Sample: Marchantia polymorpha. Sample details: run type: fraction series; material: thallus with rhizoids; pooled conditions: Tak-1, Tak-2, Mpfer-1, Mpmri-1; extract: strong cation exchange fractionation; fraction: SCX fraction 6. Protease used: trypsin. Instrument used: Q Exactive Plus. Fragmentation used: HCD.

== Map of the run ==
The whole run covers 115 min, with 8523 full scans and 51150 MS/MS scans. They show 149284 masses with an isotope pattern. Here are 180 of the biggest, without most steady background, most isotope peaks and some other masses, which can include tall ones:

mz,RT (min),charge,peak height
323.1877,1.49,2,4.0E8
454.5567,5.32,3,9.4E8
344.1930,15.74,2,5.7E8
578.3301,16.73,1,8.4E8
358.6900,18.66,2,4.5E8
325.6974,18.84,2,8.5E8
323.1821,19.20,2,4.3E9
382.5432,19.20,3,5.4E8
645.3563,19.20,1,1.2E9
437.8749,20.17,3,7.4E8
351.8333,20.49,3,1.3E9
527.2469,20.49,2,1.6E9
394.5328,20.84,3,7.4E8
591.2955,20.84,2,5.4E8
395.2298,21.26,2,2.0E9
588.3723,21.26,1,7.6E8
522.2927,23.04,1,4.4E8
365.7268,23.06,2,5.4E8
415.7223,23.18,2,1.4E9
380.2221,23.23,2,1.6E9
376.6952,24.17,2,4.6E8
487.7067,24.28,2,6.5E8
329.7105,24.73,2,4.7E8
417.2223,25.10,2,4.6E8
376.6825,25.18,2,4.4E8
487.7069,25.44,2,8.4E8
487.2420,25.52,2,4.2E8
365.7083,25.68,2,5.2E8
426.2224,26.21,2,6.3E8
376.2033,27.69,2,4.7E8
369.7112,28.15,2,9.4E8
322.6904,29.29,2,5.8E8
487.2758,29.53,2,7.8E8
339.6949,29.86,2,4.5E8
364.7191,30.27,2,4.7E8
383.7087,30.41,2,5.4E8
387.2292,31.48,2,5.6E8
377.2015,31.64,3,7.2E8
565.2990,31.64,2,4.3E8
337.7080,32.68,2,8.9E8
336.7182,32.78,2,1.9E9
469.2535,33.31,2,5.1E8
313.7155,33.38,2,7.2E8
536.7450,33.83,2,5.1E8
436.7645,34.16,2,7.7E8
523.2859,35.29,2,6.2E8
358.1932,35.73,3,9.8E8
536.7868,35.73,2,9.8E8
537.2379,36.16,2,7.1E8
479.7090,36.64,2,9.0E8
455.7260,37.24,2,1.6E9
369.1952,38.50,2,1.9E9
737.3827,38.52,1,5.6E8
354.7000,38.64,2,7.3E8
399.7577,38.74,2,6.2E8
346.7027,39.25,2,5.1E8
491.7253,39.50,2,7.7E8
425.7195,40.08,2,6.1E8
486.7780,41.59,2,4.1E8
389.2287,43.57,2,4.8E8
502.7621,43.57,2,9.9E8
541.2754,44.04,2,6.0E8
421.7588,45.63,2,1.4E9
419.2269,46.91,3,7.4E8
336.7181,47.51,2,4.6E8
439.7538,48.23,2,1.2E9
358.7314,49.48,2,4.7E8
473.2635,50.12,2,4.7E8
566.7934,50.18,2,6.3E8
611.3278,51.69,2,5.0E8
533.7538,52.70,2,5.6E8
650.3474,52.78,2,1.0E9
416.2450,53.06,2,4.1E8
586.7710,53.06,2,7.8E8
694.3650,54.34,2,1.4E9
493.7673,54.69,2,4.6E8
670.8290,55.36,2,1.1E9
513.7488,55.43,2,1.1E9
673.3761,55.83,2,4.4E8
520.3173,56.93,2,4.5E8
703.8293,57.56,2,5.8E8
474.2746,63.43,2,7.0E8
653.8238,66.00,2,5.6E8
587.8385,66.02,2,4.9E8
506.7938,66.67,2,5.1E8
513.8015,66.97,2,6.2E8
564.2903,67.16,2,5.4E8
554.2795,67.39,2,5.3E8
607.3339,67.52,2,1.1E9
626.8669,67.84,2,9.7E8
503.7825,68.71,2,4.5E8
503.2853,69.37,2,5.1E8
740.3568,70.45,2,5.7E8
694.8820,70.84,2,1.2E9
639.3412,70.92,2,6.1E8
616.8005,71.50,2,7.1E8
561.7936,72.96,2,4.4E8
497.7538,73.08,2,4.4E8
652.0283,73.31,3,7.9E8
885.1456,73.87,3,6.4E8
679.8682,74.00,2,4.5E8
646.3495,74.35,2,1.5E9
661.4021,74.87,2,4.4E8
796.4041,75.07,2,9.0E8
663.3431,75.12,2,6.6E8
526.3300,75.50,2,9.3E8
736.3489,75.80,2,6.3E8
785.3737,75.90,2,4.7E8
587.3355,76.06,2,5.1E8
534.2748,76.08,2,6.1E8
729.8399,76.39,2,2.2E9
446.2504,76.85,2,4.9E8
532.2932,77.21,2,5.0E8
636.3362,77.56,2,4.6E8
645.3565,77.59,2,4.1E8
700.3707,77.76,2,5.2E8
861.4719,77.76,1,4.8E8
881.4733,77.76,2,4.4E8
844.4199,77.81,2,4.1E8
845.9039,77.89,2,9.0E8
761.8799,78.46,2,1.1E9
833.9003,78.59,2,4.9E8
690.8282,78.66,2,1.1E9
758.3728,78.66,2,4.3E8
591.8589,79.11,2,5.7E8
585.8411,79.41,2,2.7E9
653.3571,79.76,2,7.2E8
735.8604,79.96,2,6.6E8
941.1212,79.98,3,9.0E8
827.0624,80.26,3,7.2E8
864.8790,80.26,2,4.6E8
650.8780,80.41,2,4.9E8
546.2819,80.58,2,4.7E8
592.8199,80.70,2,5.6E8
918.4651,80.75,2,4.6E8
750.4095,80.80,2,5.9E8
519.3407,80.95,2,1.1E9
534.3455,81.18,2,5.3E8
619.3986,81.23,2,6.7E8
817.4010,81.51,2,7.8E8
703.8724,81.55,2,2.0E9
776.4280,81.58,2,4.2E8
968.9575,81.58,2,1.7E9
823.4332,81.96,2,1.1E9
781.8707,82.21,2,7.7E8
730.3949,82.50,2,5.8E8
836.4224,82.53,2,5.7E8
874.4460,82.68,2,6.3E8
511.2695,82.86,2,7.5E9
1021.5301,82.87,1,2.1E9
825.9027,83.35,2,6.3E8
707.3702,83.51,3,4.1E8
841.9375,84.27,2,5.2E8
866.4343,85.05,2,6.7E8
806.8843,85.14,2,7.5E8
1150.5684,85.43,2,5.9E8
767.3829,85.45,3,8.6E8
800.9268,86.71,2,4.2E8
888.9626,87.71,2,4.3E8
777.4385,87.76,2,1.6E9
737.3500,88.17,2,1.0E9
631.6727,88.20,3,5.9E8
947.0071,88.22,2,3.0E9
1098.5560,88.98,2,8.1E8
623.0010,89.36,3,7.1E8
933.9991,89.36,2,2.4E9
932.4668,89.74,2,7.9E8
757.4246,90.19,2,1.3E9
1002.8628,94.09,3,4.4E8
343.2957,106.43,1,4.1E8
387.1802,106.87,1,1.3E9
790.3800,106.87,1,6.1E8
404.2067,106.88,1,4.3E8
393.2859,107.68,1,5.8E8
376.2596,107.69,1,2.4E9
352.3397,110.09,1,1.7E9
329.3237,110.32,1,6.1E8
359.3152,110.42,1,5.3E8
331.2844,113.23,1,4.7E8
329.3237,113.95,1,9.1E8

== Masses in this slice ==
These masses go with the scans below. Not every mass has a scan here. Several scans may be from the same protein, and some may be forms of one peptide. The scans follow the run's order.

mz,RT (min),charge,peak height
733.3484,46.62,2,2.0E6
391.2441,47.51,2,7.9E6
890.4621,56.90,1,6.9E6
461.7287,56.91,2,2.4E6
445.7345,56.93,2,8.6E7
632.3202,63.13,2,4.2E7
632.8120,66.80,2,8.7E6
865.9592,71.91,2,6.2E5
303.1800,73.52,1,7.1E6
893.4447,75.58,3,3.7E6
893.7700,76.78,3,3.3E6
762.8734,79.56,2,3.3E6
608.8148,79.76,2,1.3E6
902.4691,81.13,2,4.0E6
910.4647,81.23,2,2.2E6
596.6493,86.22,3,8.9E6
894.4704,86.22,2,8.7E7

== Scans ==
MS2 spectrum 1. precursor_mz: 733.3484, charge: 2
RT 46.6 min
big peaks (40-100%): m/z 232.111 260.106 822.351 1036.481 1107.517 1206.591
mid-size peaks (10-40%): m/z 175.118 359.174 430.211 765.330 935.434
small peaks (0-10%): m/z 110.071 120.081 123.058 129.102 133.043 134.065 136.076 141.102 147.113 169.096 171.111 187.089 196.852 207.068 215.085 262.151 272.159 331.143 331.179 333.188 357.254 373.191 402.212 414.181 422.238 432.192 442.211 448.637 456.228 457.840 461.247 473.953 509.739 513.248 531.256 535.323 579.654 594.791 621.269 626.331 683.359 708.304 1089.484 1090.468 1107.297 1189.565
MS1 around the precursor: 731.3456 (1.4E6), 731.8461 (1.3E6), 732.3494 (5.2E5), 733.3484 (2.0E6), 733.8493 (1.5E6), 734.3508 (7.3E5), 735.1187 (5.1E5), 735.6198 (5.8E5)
Best match: C(+57.02)VVATLGGSC(+57.02)GAASR [near certain, 99%]
Protein: CS domain-containing protein (AXG93_1440s1080, A0A176W3G8)
Assigned peaks: 133.043: a1, 171.111: int VA, 175.118: y1, 232.111: a2, 260.106: b2, 262.151: y2, 272.159: int VAT, 331.179: a3, 333.188: y3, 359.174: b3, 430.211: b4, 461.247: y5, 509.739: y11-H2O 2+, 513.248: b5-H2O, 531.256: b5, 594.791: y13-H2O 2+, 626.331: b6-H2O, 683.359: b7-H2O, 708.304: y7, 765.330: y8, 822.351: y9, 935.434: y10, 1036.481: y11, 1107.517: y12, 1189.565: y13-NH3, 1206.591: y13

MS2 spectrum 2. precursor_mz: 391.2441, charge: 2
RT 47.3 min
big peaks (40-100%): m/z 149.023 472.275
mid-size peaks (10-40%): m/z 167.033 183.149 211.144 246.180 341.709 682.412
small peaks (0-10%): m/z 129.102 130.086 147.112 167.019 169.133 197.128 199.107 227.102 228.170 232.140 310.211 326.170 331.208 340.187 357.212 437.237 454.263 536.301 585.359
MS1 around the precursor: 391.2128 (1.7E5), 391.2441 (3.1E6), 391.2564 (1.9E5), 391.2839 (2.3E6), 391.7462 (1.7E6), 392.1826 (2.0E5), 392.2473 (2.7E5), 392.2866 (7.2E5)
Best match: VPLPEVK [near certain, 99%]
Protein: CS domain-containing protein (AXG93_1440s1080, A0A176W3G8)
Assigned peaks: 129.102: y1-H2O, 130.086: y1-NH3, 147.112: y1, 169.133: a2, 183.149: int PL-CO, 197.128: b2, 199.107: int PE-CO, 211.144: int PL, 227.102: int PE, 228.170: y2-H2O, 246.180: y2, 310.211: b3, 326.170: int PEV, 340.187: int LPE, 341.709: y6 2+, 357.212: y3-H2O, 437.237: int PLPE, 454.263: y4-H2O, 472.275: y4, 536.301: b5, 585.359: y5, 682.412: y6

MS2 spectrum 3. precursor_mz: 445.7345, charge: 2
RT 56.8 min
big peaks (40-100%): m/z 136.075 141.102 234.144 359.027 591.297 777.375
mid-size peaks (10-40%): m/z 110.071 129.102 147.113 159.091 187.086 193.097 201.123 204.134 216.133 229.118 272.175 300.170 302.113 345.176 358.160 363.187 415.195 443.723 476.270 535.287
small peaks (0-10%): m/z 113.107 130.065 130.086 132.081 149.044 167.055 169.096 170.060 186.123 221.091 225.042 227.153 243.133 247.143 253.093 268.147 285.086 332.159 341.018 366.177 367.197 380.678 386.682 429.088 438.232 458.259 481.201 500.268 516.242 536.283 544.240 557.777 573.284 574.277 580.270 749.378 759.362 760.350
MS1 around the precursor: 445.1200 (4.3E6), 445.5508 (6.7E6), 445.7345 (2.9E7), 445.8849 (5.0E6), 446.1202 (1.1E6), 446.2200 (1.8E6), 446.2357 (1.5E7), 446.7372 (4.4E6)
Best match: IWDLESK [near certain, 99%]
Protein: Uncharacterized protein (AXG93_3096s1080, A0A176W725)
Assigned peaks: 129.102: y1-H2O, 130.086: y1-NH3, 147.113: y1, 159.091: imm(W), 201.123: int DL-CO, 216.133: y2-H2O, 229.118: int DL, 234.144: y2, 243.133: int LE, 272.175: a2, 300.170: b2, 302.113: int WD, 345.176: y3-H2O, 358.160: int DLE, 363.187: y3, 380.678: y6-NH3 2+, 415.195: b3, 458.259: y4-H2O, 476.270: y4, 544.240: int WDLE, 573.284: y5-H2O, 591.297: y5, 759.362: y6-H2O, 760.350: y6-NH3, 777.375: y6

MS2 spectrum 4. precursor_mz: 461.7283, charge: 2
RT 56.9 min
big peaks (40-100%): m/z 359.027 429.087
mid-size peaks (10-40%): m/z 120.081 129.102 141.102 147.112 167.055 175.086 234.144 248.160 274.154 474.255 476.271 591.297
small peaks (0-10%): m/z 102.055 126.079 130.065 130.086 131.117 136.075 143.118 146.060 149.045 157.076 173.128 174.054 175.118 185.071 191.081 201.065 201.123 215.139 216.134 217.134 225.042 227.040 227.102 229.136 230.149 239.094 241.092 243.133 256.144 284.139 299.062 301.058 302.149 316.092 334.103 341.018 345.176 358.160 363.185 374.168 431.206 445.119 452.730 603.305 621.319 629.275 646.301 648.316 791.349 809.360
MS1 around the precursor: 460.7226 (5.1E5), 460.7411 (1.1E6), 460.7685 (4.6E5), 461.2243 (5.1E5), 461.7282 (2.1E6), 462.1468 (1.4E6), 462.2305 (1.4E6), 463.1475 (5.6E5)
Compared with scan 3, this peptide measures about 31.99 Da heavier. Recurring here: scan 3's y1, y2, y3, y4 and y5. Shifted by that mass: that scan's y6 to 809.360.
Best match: IW(+31.99)DLESK [very likely, 90%]
Protein: Uncharacterized protein (AXG93_3096s1080, A0A176W725)
Assigned peaks: 102.055: imm(E), 129.102: y1-H2O, 130.086: y1-NH3, 147.112: y1, 216.134: y2-H2O, 234.144: y2, 345.176: y3-H2O, 358.160: int DLE, 363.185: y3, 476.271: y4, 591.297: y5, 791.349: y6-H2O, 809.360: y6

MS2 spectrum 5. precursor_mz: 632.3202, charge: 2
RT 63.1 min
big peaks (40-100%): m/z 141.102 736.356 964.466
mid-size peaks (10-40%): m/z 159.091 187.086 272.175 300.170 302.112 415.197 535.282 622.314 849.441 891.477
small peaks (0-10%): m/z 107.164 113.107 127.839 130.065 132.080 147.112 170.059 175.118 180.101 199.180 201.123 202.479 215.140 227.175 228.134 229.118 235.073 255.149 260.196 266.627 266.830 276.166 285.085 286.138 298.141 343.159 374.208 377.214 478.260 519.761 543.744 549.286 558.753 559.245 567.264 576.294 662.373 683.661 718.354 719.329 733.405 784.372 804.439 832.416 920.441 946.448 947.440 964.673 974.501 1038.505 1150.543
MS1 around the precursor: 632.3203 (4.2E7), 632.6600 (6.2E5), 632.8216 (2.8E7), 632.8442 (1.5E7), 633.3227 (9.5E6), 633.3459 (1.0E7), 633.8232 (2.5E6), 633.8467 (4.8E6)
Best match: LWDLNSGTTTR [near certain, 99%]
Protein: Uncharacterized protein (AXG93_3096s1080, A0A176W725)
Assigned peaks: 159.091: imm(W), 175.118: y1, 201.123: int DL-CO, 228.134: int LN, 229.118: int DL, 272.175: a2, 276.166: y2, 300.170: b2, 302.112: int WD, 343.159: int DLN, 377.214: y3, 415.197: b3, 478.260: y4, 535.282: y5, 567.264: y10-NH3 2+, 622.314: y6, 719.329: y7-NH3, 736.356: y7, 832.416: y8-NH3, 849.441: y8, 946.448: y9-H2O, 947.440: y9-NH3, 964.466: y9, 1150.543: y10
Likely interfering peptide: ILM(+15.99)SAALSSDLK [z=2] - 147.112: y1, 227.175: b2, 260.196: y2, 374.208: b3, 549.286: y5, 662.373: y6, 733.405: y7, 804.439: y8, 891.477: y9, 1038.505: y10

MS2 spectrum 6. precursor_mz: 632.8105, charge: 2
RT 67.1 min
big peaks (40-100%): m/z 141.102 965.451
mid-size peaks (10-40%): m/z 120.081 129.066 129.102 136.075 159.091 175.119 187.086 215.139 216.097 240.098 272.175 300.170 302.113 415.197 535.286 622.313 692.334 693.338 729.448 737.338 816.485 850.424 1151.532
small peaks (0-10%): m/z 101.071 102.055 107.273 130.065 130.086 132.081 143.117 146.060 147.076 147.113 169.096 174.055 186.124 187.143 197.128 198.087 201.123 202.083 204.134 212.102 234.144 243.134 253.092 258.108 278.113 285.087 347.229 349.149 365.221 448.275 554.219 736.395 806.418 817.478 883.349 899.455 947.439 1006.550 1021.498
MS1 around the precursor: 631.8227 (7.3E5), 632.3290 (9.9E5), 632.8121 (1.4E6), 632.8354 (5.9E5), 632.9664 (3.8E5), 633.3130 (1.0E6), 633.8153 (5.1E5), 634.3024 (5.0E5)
Relative to scan 5, the neutral mass is about 0.98 Da heavier. Recurring here: scan 5's b2, b3, y1, y5 and y6. Shifted by that mass: that scan's y7 to 737.338, y8 to 850.424, y9 to 965.451, y10 to 1151.532.
Best match: LWDLN(+0.98)SGTTTR [near certain, 99%]
Protein: Uncharacterized protein (AXG93_3096s1080, A0A176W725)
Assigned peaks: 159.091: imm(W), 175.119: y1, 272.175: a2, 300.170: b2, 415.197: b3, 535.286: y5, 622.313: y6, 737.338: y7, 850.424: y8, 947.439: y9-H2O, 965.451: y9, 1151.532: y10

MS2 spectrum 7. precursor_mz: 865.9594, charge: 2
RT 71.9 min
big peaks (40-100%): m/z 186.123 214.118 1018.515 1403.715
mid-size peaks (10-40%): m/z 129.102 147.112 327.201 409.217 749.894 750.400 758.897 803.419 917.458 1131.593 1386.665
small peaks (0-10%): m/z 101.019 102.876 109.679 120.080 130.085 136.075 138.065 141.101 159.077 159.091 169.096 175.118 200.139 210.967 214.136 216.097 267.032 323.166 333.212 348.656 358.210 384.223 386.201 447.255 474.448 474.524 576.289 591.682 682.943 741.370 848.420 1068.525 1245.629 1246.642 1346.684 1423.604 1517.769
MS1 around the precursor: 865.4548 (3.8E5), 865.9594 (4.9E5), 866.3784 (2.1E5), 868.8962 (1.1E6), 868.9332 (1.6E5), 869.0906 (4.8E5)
Best match: NVIGTNLTNGGLENSVK picked at isotope +1 [near certain, 99%]
Protein: Uncharacterized protein (AXG93_2912s1590, A0A176WGG4)
Assigned peaks: 129.102: y1-H2O, 130.085: y1-NH3, 147.112: y1, 159.077: int GT, 186.123: a2, 214.118: b2, 216.097: int TN, 327.201: b3, 333.212: y3, 384.223: b4, 386.201: int IGTN, 447.255: y4, 576.289: y5, 749.894: y15-H2O 2+, 750.400: y15-H2O 2+ 13C, 758.897: y15 2+, 803.419: y8, 917.458: y9, 1018.515: y10, 1131.593: y11, 1245.629: y12, 1246.642: y12 13C, 1346.684: y13, 1386.665: y14-NH3, 1403.715: y14

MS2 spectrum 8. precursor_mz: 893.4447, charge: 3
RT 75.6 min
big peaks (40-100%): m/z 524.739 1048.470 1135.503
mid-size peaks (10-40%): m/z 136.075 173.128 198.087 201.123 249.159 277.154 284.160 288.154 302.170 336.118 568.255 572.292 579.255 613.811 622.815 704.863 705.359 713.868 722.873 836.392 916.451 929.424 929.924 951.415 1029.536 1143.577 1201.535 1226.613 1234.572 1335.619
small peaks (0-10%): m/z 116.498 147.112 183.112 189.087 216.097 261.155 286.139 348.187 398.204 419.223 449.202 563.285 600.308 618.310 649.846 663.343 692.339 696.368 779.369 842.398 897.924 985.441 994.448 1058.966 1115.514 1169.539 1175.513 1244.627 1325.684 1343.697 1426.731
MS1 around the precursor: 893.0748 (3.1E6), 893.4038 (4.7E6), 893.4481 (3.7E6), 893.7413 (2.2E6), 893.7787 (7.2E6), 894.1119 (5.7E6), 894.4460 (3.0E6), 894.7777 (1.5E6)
Best match: TSLVGHTGYINTVTVSPDGSLC(+57.02)ASGGK [near certain, 99%]
Protein: Uncharacterized protein (AXG93_3096s1080, A0A176W725)
Assigned peaks: 136.075: imm(Y), 147.112: y1, 173.128: int SL-CO, 183.112: int SL-H2O, 189.087: b2, 198.087: int NT-H2O, 201.123: int SL, 216.097: int NT, 261.155: y3, 284.160: b3-H2O, 288.154: int TVS, 302.170: b3, 348.187: y4, 419.223: y5, 524.739: y11 2+, 563.285: b11-H2O 2+, 568.255: y12 2+, 572.292: b11 2+, 579.255: y6, 613.811: b12-H2O 2+, 622.815: b12 2+, 663.343: b13-H2O 2+, 692.339: y7, 696.368: b7, 713.868: b14-H2O 2+, 722.873: b14 2+, 779.369: y8, 836.392: y9, 916.451: b9, 951.415: y10, 1029.536: b10, 1048.470: y11, 1135.503: y12, 1143.577: b11, 1226.613: b12-H2O, 1234.572: y13, 1244.627: b12, 1325.684: b13-H2O, 1335.619: y14, 1343.697: b13, 1426.731: b14-H2O
Likely interfering peptide: LYGDLEEPTEQQVWM(+15.99)SHGDEAVK [z=3] - 277.154: b2, 449.202: b4, 618.310: y6, 842.398: y8, 1175.513: y10

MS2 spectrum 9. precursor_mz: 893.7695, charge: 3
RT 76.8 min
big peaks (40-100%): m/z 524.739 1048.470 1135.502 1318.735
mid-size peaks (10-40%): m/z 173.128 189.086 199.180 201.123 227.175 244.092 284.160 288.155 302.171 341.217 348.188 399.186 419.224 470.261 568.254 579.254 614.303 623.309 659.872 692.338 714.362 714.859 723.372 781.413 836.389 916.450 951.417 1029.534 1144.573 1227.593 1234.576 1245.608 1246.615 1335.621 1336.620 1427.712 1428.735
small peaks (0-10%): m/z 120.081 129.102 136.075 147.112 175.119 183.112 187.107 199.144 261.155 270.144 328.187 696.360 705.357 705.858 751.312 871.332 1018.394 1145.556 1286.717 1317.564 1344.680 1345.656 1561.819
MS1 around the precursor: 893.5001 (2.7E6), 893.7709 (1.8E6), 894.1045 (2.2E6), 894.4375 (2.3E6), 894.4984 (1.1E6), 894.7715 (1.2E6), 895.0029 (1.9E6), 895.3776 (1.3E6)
Relative to scan 8, this peptide measures about 0.97 Da heavier. Shared peaks include scan 8's y9, y10, y11, y11 2+, y12, y12 2+, y13 and y14. Shifted by that mass, divided by the ion's charge: that scan's b12 to 1245.608, b12 2+ to 623.309, b13 to 1344.680, b14 2+ to 723.372.
Best match: TSLVGHTGYIN(+0.98)TVTVSPDGSLC(+57.02)ASGGK [near certain, 98%]
Protein: Uncharacterized protein (AXG93_3096s1080, A0A176W725)
Assigned peaks: 129.102: y1-H2O, 136.075: imm(Y), 147.112: y1, 173.128: int SL-CO, 183.112: int SL-H2O, 187.107: y2-NH3, 189.086: b2, 201.123: int SL, 261.155: y3, 270.144: int TVS-H2O, 284.160: b3-H2O, 288.155: int TVS, 302.171: b3, 348.188: y4, 399.186: int VSPD, 419.224: y5, 524.739: y11 2+, 568.254: y12 2+, 579.254: y6, 614.303: b12-H2O 2+, 623.309: b12 2+, 692.338: y7, 696.360: b7, 714.362: b14-H2O 2+, 714.859: b14-NH3 2+, 723.372: b14 2+, 836.389: y9, 916.450: b9, 951.417: y10, 1029.534: b10, 1048.470: y11, 1135.502: y12, 1227.593: b12-H2O, 1234.576: y13, 1245.608: b12, 1246.615: b12 13C, 1335.621: y14, 1336.620: y14 13C, 1344.680: b13, 1427.712: b14-H2O

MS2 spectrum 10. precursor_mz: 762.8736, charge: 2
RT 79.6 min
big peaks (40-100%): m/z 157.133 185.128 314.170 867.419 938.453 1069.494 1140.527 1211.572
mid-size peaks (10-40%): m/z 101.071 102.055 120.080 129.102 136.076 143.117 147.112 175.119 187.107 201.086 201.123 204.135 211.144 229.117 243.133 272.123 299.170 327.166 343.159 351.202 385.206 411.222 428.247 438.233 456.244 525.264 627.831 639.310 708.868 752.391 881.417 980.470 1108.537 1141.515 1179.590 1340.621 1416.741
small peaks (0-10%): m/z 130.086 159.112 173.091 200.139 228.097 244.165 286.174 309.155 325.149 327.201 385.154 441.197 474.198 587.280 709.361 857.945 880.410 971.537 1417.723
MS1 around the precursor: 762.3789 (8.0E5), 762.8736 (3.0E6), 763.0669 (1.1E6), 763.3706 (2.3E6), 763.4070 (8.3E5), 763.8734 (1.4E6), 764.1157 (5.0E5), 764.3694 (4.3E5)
Best match: ALEAAMADINSSFGK [near certain, 99%]
Protein: Uncharacterized protein (AXG93_698s1180, A0A176VER6)
Assigned peaks: 102.055: imm(E), 120.080: imm(F), 129.102: y1-H2O, 130.086: y1-NH3, 147.112: y1, 157.133: a2, 173.091: int EA-CO, 185.128: b2, 187.107: y2-NH3, 201.086: int EA, 201.123: int DI-CO, 204.135: y2, 229.117: int DI, 243.133: int LE, 272.123: int EAA, 286.174: a3, 314.170: b3, 343.159: int DIN, 351.202: y3, 385.206: b4, 428.247: a5, 438.233: y4, 456.244: b5, 525.264: y5, 587.280: b6, 639.310: y6, 752.391: y7, 867.419: y8, 938.453: y9, 1069.494: y10, 1140.527: y11, 1211.572: y12, 1340.621: y13

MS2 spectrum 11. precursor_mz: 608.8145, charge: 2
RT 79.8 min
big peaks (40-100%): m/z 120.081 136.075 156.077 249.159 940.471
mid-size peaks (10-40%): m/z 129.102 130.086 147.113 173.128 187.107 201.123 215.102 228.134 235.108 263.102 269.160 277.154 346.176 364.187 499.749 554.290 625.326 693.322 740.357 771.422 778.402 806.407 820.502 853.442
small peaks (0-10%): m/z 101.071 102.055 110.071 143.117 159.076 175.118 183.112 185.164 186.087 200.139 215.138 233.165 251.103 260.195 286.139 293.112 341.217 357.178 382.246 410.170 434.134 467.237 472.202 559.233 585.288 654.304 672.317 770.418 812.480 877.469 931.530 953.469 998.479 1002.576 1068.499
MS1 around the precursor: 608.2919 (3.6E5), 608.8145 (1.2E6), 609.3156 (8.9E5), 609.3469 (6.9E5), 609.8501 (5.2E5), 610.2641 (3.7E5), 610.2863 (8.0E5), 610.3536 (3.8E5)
Best match: LYSLDAGDIIH [near certain, 99%]
Protein: Uncharacterized protein (AXG93_3096s1080, A0A176W725)
Assigned peaks: 110.071: imm(H), 136.075: imm(Y), 156.077: y1, 173.128: int SL-CO, 183.112: int SL-H2O, 201.123: int SL, 249.159: a2, 251.103: int YS, 269.160: y2, 277.154: b2, 286.139: int GDI, 346.176: b3-H2O, 357.178: int LDAG, 364.187: b3, 382.246: y3, 554.290: y5, 625.326: y6, 740.357: y7, 853.442: y8, 940.471: y9

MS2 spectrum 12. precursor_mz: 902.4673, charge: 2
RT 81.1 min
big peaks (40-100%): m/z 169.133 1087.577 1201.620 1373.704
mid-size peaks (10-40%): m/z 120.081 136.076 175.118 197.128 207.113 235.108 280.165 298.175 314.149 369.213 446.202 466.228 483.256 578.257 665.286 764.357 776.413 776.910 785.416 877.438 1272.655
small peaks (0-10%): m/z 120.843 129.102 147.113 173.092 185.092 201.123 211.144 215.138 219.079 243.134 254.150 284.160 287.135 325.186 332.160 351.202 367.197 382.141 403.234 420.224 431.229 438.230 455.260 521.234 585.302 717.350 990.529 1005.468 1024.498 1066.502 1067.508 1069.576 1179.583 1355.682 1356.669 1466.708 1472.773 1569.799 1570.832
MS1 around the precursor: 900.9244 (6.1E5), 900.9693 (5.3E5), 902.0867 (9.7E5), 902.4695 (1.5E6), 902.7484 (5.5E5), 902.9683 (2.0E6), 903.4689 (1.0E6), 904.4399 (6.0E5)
Best match: FSPVTANPLIVSGGW(+15.99)DK [likely, 70%]
Protein: Uncharacterized protein (AXG93_3096s1080, A0A176W725), if the peptide is right
Assigned peaks: 120.081: imm(F), 129.102: y1-H2O, 147.113: y1, 169.133: int PV-CO, 173.092: int TA, 185.092: int SP, 197.128: int PV, 201.123: int VT, 207.113: a2, 211.144: int PL, 235.108: b2, 280.165: int PVT-H2O, 284.160: int SPV, 287.135: int TAN, 298.175: int PVT, 314.149: b3-H2O, 325.186: int NPL, 332.160: b3, 369.213: int PVTA, 403.234: a4, 431.229: b4, 446.202: y3-H2O, 483.256: int PVTAN, 521.234: y4, 578.257: y5, 585.302: b6-H2O, 665.286: y6, 717.350: b7, 764.357: y7, 776.413: y15-H2O 2+, 776.910: y15-H2O 2+ 13C, 785.416: y15 2+, 877.438: y8, 990.529: y9, 1087.577: y10, 1201.620: y11, 1272.655: y12, 1355.682: y13-H2O, 1356.669: y13-NH3, 1373.704: y13, 1472.773: y14

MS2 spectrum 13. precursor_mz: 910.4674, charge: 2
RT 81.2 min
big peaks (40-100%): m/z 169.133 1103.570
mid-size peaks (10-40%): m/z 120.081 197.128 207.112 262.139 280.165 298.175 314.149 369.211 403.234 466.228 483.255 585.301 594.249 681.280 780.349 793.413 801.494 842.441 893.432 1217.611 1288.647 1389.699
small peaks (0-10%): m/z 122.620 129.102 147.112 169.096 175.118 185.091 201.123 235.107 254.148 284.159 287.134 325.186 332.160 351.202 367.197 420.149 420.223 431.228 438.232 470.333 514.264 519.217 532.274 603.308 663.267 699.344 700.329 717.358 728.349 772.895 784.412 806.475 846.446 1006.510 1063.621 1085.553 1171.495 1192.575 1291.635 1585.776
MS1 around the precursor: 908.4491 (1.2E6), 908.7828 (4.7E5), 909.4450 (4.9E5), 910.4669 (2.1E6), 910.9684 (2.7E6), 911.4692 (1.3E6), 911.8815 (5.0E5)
Best match: FSPVTANPLIVSGGW(+31.99)DK [very likely, 85%]
Protein: Uncharacterized protein (AXG93_3096s1080, A0A176W725)
Assigned peaks: 120.081: imm(F), 129.102: y1-H2O, 147.112: y1, 169.133: int PV-CO, 185.091: int SP, 197.128: int PV, 201.123: int VT, 207.112: a2, 235.107: b2, 262.139: y2, 280.165: int PVT-H2O, 284.159: int SPV, 287.134: int TAN, 298.175: int PVT, 314.149: b3-H2O, 325.186: int NPL, 332.160: b3, 369.211: int PVTA, 403.234: a4, 420.149: int SGGW(+31.99), 431.228: b4, 483.255: int PVTAN, 514.264: b5-H2O, 519.217: y4-H2O, 532.274: b5, 585.301: b6-H2O, 594.249: y5, 603.308: b6, 663.267: y6-H2O, 681.280: y6, 699.344: b7-H2O, 700.329: b7-NH3, 717.358: b7, 780.349: y7, 784.412: y15-H2O 2+, 793.413: y15 2+, 893.432: y8, 1006.510: y9, 1085.553: y10-H2O, 1103.570: y10, 1217.611: y11, 1288.647: y12, 1389.699: y13

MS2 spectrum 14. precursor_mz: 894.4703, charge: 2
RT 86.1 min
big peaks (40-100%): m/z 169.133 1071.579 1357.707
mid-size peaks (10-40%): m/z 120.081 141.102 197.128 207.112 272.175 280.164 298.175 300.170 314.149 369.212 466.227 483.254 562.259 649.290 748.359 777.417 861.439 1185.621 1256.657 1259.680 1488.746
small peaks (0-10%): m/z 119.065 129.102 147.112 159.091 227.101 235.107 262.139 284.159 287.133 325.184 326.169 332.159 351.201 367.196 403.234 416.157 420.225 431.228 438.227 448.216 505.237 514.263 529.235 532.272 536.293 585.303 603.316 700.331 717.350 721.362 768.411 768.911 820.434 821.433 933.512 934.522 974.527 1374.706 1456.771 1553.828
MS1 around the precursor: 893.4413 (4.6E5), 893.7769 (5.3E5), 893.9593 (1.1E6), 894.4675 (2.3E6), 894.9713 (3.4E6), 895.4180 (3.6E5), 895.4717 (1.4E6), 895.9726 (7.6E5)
Against scan 13, this peptide measures about 31.99 Da lighter. Recurring here: that scan's b2, b3, b4, b5, b6, b7, y1 and y2. Moved by the same mass: that scan's y5 to 562.259, y6 to 649.290, y7 to 748.359, y8 to 861.439, y9 to 974.527.
Best match: FSPVTANPLIVSGGWDK [near certain, 99%]
Protein: Uncharacterized protein (AXG93_3096s1080, A0A176W725)
Assigned peaks: 120.081: imm(F), 129.102: y1-H2O, 147.112: y1, 159.091: imm(W), 169.133: int PV-CO, 197.128: int PV, 207.112: a2, 235.107: b2, 262.139: y2, 280.164: int PVT-H2O, 284.159: int SPV, 287.133: int TAN, 298.175: int PVT, 314.149: b3-H2O, 325.184: int NPL, 332.159: b3, 369.212: int PVTA, 403.234: a4, 416.157: int GGWD, 431.228: b4, 448.216: y3, 483.254: int PVTAN, 505.237: y4, 514.263: b5-H2O, 532.272: b5, 536.293: y10 2+, 562.259: y5, 585.303: b6-H2O, 603.316: b6, 649.290: y6, 700.331: b7-NH3, 717.350: b7, 748.359: y7, 768.411: y15-H2O 2+, 768.911: y15-H2O 2+ 13C, 777.417: y15 2+, 861.439: y8, 974.527: y9, 1071.579: y10, 1185.621: y11, 1256.657: y12, 1357.707: y13, 1456.771: y14, 1553.828: y15

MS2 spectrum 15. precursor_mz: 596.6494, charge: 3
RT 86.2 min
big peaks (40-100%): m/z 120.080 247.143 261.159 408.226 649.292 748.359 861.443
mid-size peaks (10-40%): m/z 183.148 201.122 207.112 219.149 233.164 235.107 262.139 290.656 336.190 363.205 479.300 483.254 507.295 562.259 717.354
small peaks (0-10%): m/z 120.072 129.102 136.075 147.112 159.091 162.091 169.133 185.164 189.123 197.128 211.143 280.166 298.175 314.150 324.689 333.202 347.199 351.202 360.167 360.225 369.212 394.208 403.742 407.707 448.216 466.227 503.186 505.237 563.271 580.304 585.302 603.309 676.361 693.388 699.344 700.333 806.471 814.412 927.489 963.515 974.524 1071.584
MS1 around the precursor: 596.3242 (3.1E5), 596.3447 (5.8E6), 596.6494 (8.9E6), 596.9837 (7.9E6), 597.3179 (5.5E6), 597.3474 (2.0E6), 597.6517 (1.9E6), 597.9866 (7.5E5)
The same neutral mass as scan 14, in a different charge state and at about the same time. Shared peaks include that scan's y3, y4, y5, y6, y7, y8, y9 and y10.
Best match: FSPVTANPLIVSGGWDK [near certain, 99%]
Protein: Uncharacterized protein (AXG93_3096s1080, A0A176W725)
Assigned peaks: 120.080: imm(F), 129.102: y1-H2O, 147.112: y1, 159.091: imm(W), 169.133: int PV-CO, 183.148: int PL-CO, 197.128: int PV, 201.122: int VT, 207.112: a2, 211.143: int PL, 235.107: b2, 262.139: y2, 280.166: int PVT-H2O, 298.175: int PVT, 314.150: b3-H2O, 369.212: int PVTA, 448.216: y3, 483.254: int PVTAN, 505.237: y4, 562.259: y5, 580.304: int PVTANP, 585.302: b6-H2O, 603.309: b6, 649.292: y6, 699.344: b7-H2O, 700.333: b7-NH3, 717.354: b7, 748.359: y7, 814.412: b8, 861.443: y8, 927.489: b9, 974.524: y9, 1071.584: y10

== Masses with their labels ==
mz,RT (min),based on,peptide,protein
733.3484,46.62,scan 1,C(+57.02)VVATLGGSC(+57.02)GAASR,CS domain-containing protein (A0A176W3G8)
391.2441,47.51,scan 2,VPLPEVK,CS domain-containing protein (A0A176W3G8)
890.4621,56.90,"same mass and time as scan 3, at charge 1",IWDLESK,Uncharacterized protein (A0A176W725)
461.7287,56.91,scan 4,IW(+31.99)DLESK,Uncharacterized protein (A0A176W725)
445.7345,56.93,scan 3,IWDLESK,Uncharacterized protein (A0A176W725)
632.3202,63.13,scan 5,LWDLNSGTTTR,Uncharacterized protein (A0A176W725)
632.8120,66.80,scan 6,LWDLN(+0.98)SGTTTR,Uncharacterized protein (A0A176W725)
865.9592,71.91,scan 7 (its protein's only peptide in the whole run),NVIGTNLTNGGLENSVK picked at isotope +1,Uncharacterized protein (A0A176WGG4) (rests on one peptide)
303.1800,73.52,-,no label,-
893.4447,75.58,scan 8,TSLVGHTGYINTVTVSPDGSLC(+57.02)ASGGK,Uncharacterized protein (A0A176W725)
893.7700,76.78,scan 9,TSLVGHTGYIN(+0.98)TVTVSPDGSLC(+57.02)ASGGK,Uncharacterized protein (A0A176W725)
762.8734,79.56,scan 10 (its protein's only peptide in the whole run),ALEAAMADINSSFGK,Uncharacterized protein (A0A176VER6) (rests on one peptide)
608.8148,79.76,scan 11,LYSLDAGDIIH,Uncharacterized protein (A0A176W725)
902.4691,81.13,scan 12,FSPVTANPLIVSGGW(+15.99)DK (uncertain),"Uncharacterized protein (A0A176W725), if the peptide is right"
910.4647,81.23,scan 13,FSPVTANPLIVSGGW(+31.99)DK,Uncharacterized protein (A0A176W725)
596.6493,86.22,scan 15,FSPVTANPLIVSGGWDK,Uncharacterized protein (A0A176W725)
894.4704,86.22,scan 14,FSPVTANPLIVSGGWDK,Uncharacterized protein (A0A176W725)

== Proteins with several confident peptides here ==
- Scans 1 and 2: 2 peptides of CS domain-containing protein (AXG93_1440s1080, A0A176W3G8). These scans cover residues 117-123 and 285-299 of its 419 residues.
- Scans 3, 4, 5, 6, 8, 9, 11, 13, 14 and 15: 5 peptides of Uncharacterized protein (AXG93_3096s1080, A0A176W725). These scans cover residues 89-99, 157-173, 187-213, 228-238 and 259-265 of its 316 residues. Scan 12 may belong here too.